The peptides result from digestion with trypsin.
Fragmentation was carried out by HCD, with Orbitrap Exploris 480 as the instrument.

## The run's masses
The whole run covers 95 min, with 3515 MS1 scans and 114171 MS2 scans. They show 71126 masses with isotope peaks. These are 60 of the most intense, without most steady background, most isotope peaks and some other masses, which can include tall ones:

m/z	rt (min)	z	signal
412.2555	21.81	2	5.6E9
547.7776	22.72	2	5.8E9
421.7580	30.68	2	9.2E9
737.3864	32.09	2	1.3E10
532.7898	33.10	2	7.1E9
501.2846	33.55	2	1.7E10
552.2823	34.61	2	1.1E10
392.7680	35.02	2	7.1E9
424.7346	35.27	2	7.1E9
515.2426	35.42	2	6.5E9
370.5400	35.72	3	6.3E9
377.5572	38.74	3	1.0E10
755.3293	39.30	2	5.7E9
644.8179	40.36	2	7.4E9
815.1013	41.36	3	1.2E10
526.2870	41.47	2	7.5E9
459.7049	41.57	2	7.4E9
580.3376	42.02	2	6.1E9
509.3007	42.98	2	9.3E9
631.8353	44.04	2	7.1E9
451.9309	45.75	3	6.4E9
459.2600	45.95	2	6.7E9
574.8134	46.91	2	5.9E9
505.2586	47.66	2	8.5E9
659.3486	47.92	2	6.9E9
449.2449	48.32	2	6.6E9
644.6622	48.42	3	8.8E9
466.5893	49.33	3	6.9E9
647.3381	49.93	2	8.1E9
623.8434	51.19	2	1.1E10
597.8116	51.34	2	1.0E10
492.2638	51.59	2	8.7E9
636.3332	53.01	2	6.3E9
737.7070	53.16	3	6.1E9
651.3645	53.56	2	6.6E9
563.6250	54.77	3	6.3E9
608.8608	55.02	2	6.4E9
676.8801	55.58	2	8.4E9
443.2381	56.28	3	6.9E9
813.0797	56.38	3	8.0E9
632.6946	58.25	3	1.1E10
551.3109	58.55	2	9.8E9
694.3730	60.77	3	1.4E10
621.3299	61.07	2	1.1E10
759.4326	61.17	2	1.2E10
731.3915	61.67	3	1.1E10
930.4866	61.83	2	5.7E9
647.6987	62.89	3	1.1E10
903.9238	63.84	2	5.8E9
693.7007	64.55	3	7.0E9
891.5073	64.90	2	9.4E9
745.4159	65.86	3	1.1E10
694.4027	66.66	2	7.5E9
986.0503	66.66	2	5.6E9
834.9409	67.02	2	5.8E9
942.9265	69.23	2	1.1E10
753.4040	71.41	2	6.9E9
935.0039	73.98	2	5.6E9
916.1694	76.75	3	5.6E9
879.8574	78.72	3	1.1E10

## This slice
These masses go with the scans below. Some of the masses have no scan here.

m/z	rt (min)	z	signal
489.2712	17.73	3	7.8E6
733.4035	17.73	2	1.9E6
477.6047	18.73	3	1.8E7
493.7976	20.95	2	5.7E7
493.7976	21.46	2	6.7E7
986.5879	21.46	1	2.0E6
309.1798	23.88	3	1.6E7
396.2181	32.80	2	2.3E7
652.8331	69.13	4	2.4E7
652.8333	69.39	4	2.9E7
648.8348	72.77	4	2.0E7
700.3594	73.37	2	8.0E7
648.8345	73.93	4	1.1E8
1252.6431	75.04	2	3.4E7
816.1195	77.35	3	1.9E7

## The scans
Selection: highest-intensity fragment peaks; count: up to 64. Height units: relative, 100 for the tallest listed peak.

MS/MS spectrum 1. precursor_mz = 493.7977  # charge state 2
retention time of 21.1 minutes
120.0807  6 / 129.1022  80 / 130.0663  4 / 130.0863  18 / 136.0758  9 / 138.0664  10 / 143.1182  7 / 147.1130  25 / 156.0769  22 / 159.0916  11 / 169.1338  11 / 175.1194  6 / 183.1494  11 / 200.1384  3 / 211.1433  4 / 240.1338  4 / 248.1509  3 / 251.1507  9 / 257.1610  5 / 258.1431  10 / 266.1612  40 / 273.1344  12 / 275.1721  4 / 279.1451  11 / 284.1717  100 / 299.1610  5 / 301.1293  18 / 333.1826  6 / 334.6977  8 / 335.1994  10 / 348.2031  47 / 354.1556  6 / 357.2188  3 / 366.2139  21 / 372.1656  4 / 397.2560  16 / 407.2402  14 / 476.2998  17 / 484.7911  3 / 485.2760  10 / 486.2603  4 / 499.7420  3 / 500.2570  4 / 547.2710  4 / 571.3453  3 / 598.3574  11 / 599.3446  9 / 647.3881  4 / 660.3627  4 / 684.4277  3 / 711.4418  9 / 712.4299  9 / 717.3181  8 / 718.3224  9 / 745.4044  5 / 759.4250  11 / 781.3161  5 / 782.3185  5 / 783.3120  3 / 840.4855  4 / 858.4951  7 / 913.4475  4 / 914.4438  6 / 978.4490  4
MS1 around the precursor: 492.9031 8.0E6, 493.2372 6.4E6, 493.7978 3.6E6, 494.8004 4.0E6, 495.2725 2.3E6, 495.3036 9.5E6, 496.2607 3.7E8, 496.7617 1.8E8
Identified fragments: {"147.1130": "y1", "275.1721": "y2", "745.4044": "y6", "858.4951": "y7", "357.2188": "b3", "486.2603": "b4", "599.3446": "b5", "712.4299": "b6", "840.4855": "b7", "129.1022": "y1-H2O", "130.0863": "y1-NH3", "257.1610": "y2-H2O", "258.1431": "y2-NH3", "348.2031": "b6-NH3++", "571.3453": "a5", "684.4277": "a6", "484.7911": "parent-H2O++", "485.2760": "parent-NH3++"}
Putative peptide: KLDEIIQK (99%)

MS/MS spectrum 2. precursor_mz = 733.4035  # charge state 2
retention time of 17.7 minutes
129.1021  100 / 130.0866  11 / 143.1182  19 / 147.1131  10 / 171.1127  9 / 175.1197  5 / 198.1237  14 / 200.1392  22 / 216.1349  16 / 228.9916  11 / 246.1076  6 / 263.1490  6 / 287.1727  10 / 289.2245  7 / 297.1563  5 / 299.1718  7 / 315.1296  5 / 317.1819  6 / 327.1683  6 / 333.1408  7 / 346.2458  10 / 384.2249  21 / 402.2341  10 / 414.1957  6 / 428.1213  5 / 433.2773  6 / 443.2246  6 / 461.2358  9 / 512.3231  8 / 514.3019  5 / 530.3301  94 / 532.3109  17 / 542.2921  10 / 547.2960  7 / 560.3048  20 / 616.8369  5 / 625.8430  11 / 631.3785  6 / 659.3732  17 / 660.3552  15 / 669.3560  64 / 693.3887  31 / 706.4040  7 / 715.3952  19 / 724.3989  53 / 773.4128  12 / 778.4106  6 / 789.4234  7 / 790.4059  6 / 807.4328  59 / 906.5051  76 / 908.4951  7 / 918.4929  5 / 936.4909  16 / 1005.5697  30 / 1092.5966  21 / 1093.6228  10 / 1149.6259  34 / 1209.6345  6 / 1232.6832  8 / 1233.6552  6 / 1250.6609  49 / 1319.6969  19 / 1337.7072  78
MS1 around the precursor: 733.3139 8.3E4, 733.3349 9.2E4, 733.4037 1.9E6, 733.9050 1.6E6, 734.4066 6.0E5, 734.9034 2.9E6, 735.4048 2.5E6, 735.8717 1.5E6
Identified fragments: {"147.1131": "y1", "289.2245": "y2", "346.2458": "y3", "433.2773": "y4", "530.3301": "y5", "693.3887": "y6", "807.4328": "y7", "906.5051": "y8", "1005.5697": "y9", "1092.5966": "y10", "1149.6259": "y11", "1250.6609": "y12", "625.8430": "y12++", "1337.7072": "y13", "669.3560": "y13++", "216.1349": "b2", "317.1819": "b3", "461.2358": "b5", "560.3048": "b6", "659.3732": "b7", "773.4128": "b8", "1319.6969": "b13", "660.3552": "b13++", "129.1021": "y1-H2O", "130.0866": "y1-NH3", "512.3231": "y5-H2O", "789.4234": "y7-H2O", "790.4059": "y7-NH3", "1233.6552": "y12-NH3", "616.8369": "y12-H2O++", "198.1237": "b2-H2O", "299.1718": "b3-H2O", "443.2246": "b5-H2O", "542.2921": "b6-H2O", "532.3109": "a6", "631.3785": "a7", "724.3989": "parent-H2O++", "200.1392": "internal GK[Methyl]", "246.1076": "internal STG", "287.1727": "internal SGK[Methyl]", "333.1408": "internal STGS", "384.2249": "internal PSGK[Methyl]"}
Putative peptide: KSTGSVVNYPSGK[Methyl]K (90%)

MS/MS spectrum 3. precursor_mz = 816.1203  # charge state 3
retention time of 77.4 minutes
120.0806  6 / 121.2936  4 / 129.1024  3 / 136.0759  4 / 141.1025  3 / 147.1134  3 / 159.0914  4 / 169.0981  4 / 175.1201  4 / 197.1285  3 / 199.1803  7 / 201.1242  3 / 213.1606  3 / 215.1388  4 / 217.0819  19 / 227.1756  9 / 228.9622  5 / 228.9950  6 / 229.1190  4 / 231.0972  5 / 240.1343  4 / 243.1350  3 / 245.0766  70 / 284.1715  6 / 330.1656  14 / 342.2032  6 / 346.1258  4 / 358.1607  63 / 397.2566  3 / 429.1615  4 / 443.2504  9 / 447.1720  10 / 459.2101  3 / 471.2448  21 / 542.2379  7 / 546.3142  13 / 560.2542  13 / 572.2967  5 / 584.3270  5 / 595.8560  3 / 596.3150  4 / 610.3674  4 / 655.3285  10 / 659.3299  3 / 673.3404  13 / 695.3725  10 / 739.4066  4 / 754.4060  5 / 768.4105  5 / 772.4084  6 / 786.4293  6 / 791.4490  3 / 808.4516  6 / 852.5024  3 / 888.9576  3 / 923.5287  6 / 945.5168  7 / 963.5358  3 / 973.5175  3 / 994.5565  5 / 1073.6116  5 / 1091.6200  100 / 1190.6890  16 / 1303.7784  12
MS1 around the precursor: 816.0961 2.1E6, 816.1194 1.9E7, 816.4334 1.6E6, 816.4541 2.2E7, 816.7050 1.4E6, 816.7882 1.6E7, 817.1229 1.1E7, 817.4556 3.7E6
Identified fragments: {"147.1134": "y1", "284.1715": "y2", "397.2566": "y3", "610.3674": "y5", "739.4066": "y6", "852.5024": "y7", "923.5287": "y8", "994.5565": "y9", "1091.6200": "y10", "546.3142": "y10++", "1190.6890": "y11", "595.8560": "y11++", "1303.7784": "y12", "245.0766": "b2", "358.1607": "b3", "471.2448": "b4", "584.3270": "b5", "129.1024": "y1-H2O", "1073.6116": "y10-H2O", "808.4516": "y15-NH3++", "217.0819": "a2", "330.1656": "a3", "443.2504": "a4", "141.1025": "internal PA-CO", "169.0981": "internal PA", "197.1285": "internal VP", "199.1803": "internal LL-CO", "201.1242": "internal DI-CO", "213.1606": "internal LV", "215.1388": "internal IT", "227.1756": "internal LL", "229.1190": "internal DI", "231.0972": "internal TE", "240.1343": "internal PAA", "243.1350": "internal EL", "342.2032": "internal DIL", "346.1258": "internal ETD", "447.1720": "internal TETD", "459.2101": "internal ETDI"}
Putative peptide: DELLITETDILVPAALENVIHK (99%)

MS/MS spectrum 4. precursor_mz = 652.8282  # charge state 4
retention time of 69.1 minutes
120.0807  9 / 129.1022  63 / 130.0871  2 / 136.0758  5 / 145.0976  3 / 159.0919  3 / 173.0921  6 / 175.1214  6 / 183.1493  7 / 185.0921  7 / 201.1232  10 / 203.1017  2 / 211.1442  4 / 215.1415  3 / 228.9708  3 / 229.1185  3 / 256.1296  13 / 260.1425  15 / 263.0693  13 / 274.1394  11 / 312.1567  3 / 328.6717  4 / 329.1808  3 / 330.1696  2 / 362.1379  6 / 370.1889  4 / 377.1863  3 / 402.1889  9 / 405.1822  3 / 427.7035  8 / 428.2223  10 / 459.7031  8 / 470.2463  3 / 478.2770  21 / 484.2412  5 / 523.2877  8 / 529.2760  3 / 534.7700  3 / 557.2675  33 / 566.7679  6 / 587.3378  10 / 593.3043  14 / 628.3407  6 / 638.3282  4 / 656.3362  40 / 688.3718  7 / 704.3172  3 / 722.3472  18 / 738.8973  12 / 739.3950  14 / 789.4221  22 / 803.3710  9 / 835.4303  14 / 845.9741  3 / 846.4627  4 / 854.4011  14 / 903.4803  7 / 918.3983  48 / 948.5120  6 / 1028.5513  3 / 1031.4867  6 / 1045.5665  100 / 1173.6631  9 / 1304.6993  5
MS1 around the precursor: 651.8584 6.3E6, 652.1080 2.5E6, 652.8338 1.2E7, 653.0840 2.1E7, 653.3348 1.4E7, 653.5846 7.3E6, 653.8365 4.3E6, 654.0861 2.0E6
Identified fragments: nothing assigned
Putative peptide: unidentified

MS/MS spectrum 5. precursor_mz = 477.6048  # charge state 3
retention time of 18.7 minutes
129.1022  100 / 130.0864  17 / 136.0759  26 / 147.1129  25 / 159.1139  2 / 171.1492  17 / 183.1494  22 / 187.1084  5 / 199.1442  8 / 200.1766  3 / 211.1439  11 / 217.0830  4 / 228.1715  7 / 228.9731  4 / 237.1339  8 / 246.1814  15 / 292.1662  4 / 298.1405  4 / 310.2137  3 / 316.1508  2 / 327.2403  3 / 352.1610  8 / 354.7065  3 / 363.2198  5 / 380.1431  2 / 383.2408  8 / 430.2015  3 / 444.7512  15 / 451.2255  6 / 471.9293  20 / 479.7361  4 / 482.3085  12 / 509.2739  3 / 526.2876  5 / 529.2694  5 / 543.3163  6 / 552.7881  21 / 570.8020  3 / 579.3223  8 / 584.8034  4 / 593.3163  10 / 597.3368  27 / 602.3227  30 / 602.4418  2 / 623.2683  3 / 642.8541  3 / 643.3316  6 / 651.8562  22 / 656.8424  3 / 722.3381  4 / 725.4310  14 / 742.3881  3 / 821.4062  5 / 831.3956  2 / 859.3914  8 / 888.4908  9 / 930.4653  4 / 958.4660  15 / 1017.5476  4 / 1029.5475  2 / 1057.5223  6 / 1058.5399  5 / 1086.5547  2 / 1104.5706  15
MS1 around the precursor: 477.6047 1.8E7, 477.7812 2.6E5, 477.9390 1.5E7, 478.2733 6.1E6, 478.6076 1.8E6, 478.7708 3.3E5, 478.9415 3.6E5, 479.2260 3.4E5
Identified fragments: {"147.1129": "y1", "246.1814": "y2", "383.2408": "y3", "482.3085": "y4", "597.3368": "y5", "725.4310": "y6", "363.2198": "y6++", "888.4908": "y7", "444.7512": "y7++", "1017.5476": "y8", "509.2739": "y8++", "1104.5706": "y9", "552.7881": "y9++", "602.3227": "y10++", "651.8562": "y11++", "228.1715": "b2", "327.2403": "b3", "543.3163": "b5", "593.3163": "b10++", "642.8541": "b11++", "129.1022": "y1-H2O", "130.0864": "y1-NH3", "579.3223": "y5-H2O", "354.7065": "y6-NH3++", "1086.5547": "y9-H2O", "211.1439": "b2-NH3", "310.2137": "b3-NH3", "526.2876": "b5-NH3", "584.8034": "b10-NH3++", "200.1766": "a2", "471.9293": "parent-NH3+++", "159.1139": "internal VS-CO", "171.1492": "internal VV-CO", "187.1084": "internal VS", "199.1442": "internal VV", "217.0830": "internal SE", "237.1339": "internal VH", "292.1662": "internal YK", "298.1405": "internal VSE-H2O", "316.1508": "internal VSE", "352.1610": "internal DVH", "380.1431": "internal SEY", "136.0759": "imm(Y)"}
Putative peptide: KVVSEYKDVHVK (75%)

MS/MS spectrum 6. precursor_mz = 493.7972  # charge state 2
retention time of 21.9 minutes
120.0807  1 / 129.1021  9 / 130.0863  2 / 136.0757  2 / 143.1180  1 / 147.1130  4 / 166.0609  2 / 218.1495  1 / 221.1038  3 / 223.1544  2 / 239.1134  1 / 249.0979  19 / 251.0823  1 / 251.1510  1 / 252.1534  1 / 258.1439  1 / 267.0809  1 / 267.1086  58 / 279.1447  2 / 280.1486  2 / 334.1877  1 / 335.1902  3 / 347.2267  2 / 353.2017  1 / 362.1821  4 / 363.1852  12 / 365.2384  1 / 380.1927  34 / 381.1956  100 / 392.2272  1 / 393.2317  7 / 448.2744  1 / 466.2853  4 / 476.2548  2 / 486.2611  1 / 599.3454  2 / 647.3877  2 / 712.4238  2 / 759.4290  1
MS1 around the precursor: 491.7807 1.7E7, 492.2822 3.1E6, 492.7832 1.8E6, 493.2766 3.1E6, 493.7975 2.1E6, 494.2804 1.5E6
The same precursor as scan 1. Recurring here: that scan's b4, b5, b6 and y1.
Identified fragments: {"147.1130": "y1", "486.2611": "b4", "599.3454": "b5", "712.4238": "b6", "129.1021": "y1-H2O", "130.0863": "y1-NH3", "258.1439": "y2-NH3"}
Putative peptide: KLDEIIQK (90%)

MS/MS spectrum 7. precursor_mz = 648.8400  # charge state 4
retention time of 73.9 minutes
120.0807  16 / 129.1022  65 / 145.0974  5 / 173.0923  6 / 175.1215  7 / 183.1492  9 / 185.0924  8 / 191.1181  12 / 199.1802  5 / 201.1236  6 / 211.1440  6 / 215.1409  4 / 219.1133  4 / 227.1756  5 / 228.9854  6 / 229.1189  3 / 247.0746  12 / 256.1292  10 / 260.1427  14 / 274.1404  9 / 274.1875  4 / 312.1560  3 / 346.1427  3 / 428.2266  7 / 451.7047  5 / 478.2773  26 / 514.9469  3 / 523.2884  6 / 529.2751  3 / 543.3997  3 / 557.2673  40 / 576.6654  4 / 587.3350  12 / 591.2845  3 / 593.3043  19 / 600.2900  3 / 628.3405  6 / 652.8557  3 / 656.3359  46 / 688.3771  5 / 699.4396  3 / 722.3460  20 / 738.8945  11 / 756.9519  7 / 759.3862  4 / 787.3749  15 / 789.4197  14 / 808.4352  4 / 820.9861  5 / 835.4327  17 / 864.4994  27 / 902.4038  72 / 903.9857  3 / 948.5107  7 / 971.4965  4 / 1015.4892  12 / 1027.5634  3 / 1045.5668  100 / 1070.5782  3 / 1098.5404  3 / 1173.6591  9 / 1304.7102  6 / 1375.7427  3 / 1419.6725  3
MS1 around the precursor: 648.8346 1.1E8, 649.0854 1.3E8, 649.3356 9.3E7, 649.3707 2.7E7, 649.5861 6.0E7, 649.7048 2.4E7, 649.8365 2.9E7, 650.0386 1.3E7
Identified fragments: nothing assigned
Putative peptide: not identified

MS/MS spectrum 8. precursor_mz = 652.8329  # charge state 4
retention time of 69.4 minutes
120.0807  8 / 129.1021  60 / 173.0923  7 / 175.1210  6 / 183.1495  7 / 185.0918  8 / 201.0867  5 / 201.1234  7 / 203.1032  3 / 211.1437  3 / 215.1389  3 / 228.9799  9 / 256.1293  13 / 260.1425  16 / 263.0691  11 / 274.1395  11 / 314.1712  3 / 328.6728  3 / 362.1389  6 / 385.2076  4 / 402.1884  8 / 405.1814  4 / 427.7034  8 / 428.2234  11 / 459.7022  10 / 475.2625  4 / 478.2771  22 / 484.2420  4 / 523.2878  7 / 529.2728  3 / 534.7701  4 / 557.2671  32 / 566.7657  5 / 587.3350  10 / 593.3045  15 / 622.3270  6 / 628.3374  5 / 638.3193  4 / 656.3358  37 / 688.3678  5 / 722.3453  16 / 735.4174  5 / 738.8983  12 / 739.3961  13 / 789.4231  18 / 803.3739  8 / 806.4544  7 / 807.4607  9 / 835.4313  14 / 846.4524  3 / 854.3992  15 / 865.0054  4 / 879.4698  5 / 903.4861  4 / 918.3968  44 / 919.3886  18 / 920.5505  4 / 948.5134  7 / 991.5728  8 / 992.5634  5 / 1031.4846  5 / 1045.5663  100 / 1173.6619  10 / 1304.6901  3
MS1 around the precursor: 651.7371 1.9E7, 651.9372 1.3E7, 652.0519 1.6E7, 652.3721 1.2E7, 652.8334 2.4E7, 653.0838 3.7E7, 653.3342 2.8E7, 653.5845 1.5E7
Identified fragments: nothing assigned
Putative peptide: not identified

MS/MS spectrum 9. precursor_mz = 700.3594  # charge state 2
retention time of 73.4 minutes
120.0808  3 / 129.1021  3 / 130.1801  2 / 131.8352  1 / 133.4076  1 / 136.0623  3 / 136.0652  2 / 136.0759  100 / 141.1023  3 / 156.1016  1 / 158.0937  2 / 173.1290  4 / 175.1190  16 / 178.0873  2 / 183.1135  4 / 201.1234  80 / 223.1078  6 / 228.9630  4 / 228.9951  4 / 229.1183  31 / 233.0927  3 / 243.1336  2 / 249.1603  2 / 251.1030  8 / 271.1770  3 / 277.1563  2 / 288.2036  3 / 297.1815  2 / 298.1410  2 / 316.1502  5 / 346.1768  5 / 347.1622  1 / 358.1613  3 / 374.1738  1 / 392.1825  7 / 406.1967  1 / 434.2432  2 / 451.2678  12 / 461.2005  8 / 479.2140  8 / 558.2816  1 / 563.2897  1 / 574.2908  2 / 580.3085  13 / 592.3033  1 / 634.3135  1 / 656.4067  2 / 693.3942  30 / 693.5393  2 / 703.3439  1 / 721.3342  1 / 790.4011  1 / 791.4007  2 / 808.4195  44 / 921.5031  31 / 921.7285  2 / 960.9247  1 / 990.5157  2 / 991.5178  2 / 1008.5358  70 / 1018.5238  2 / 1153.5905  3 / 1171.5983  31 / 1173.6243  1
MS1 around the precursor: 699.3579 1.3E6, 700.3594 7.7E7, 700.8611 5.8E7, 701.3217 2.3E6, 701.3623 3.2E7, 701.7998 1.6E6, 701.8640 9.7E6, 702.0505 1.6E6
Identified fragments: {"175.1190": "y1", "288.2036": "y2", "451.2678": "y3", "580.3085": "y4", "693.3942": "y5", "808.4195": "y6", "921.5031": "y7", "1008.5358": "y8", "1171.5983": "y9", "229.1183": "b2", "392.1825": "b3", "479.2140": "b4", "592.3033": "b5", "158.0937": "y1-NH3", "271.1770": "y2-NH3", "434.2432": "y3-NH3", "791.4007": "y6-NH3", "991.5178": "y8-NH3", "1153.5905": "y9-H2O", "374.1738": "b3-H2O", "461.2005": "b4-H2O", "574.2908": "b5-H2O", "201.1234": "a2", "223.1078": "internal YS-CO", "233.0927": "internal YS-H2O", "243.1336": "internal IE", "249.1603": "internal LY-CO", "251.1030": "internal YS", "277.1563": "internal LY", "298.1410": "internal SLD-H2O", "316.1502": "internal SLD", "358.1613": "internal DIE", "406.1967": "internal IEY", "136.0759": "imm(Y)"}
Putative peptide: DLYSLDIEYLR (99%)

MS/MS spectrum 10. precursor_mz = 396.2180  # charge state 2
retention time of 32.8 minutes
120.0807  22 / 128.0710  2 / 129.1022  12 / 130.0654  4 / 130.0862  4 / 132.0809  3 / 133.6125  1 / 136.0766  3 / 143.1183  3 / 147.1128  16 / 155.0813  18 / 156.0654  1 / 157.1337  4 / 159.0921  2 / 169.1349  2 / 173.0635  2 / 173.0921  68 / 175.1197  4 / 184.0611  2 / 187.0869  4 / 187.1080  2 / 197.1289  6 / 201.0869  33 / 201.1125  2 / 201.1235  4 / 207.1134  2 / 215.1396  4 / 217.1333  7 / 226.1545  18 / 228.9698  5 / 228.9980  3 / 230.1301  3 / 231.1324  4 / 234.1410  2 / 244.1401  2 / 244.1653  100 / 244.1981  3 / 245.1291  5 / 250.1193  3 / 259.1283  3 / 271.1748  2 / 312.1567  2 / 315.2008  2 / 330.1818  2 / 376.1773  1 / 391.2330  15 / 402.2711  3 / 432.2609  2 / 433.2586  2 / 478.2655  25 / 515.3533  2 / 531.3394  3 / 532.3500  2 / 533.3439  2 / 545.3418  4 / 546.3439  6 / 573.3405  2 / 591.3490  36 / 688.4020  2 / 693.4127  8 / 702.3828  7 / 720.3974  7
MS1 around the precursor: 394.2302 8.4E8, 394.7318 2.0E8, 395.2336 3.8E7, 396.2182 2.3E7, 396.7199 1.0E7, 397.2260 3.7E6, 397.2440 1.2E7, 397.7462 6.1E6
Identified fragments: {"147.1128": "y1", "244.1653": "y2", "391.2330": "y3", "478.2655": "y4", "591.3490": "y5", "720.3974": "y6", "201.0869": "b2", "129.1022": "y1-H2O", "130.0862": "y1-NH3", "226.1545": "y2-H2O", "573.3405": "y5-H2O", "702.3828": "y6-H2O", "173.0921": "a2", "201.1235": "internal IS", "217.1333": "internal FP-CO", "245.1291": "internal FP", "120.0807": "imm(F)"}
Putative peptide: AEISFPK (95%)

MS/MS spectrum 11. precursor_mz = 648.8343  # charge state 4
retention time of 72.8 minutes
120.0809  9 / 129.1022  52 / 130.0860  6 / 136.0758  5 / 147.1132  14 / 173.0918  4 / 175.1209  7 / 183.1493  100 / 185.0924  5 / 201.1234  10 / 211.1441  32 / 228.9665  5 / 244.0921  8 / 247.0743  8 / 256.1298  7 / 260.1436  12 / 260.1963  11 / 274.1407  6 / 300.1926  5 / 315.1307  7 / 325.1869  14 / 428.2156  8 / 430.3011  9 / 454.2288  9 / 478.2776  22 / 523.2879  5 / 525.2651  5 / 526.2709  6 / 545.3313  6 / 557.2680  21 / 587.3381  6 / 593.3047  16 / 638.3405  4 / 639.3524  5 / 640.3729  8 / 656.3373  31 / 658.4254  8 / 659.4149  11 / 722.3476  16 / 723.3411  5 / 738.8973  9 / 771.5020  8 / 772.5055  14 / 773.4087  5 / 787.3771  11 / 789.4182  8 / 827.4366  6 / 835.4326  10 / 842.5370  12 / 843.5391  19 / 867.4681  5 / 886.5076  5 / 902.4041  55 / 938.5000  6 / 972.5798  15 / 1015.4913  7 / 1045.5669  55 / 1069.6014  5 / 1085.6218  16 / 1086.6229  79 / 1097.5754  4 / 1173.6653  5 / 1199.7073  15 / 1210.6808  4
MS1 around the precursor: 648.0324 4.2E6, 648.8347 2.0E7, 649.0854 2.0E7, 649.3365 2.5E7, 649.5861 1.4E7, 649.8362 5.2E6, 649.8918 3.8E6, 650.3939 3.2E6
Identified fragments: nothing assigned
Putative peptide: not identified

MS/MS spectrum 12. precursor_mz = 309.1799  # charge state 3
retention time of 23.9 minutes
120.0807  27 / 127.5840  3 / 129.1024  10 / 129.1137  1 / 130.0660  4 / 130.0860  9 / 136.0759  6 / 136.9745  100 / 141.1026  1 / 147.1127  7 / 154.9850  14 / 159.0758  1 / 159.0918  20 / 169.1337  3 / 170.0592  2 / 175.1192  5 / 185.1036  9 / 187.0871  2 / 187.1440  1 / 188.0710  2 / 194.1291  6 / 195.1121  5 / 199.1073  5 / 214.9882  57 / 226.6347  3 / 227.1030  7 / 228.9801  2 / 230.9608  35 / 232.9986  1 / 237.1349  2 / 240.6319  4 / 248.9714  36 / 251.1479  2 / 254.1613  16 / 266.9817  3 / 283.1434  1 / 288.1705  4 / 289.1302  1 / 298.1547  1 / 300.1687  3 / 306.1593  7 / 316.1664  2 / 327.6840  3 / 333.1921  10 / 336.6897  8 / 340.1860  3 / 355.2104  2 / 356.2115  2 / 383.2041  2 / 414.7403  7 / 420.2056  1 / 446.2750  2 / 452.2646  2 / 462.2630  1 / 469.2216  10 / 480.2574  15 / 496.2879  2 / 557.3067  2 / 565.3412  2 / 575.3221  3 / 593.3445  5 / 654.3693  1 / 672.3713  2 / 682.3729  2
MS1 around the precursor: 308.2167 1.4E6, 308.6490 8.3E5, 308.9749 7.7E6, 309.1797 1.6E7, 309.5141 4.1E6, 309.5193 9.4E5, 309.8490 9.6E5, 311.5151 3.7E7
Identified fragments: {"147.1127": "y1", "333.1921": "y2", "446.2750": "y3", "575.3221": "y4", "672.3713": "y5", "336.6897": "y5++", "414.7403": "y6++", "254.1613": "b2", "127.5840": "b2++", "480.2574": "b4", "240.6319": "b4++", "593.3445": "b5", "129.1024": "y1-H2O", "130.0860": "y1-NH3", "316.1664": "y2-NH3", "557.3067": "y4-H2O", "327.6840": "y5-H2O++", "237.1349": "b2-NH3", "288.1705": "b5-H2O++", "452.2646": "a4", "340.1860": "internal PEI", "383.2041": "internal RPE", "496.2879": "internal RPEI", "129.1137": "imm(R)", "159.0918": "imm(W)"}
Putative peptide: PRPEIWK (99%)

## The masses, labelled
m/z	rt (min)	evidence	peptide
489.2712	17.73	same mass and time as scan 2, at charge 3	KSTGSVVNYPSGK[Methyl]K
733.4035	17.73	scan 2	KSTGSVVNYPSGK[Methyl]K
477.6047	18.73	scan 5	KVVSEYKDVHVK (uncertain)
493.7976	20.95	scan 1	KLDEIIQK
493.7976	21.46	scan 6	KLDEIIQK
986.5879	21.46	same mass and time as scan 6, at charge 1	KLDEIIQK
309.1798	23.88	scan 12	PRPEIWK
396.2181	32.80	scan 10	AEISFPK
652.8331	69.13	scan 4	unknown
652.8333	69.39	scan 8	unknown
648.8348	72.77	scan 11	unknown
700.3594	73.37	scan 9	DLYSLDIEYLR
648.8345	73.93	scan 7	unknown
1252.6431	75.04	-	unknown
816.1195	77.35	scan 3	DELLITETDILVPAALENVIHK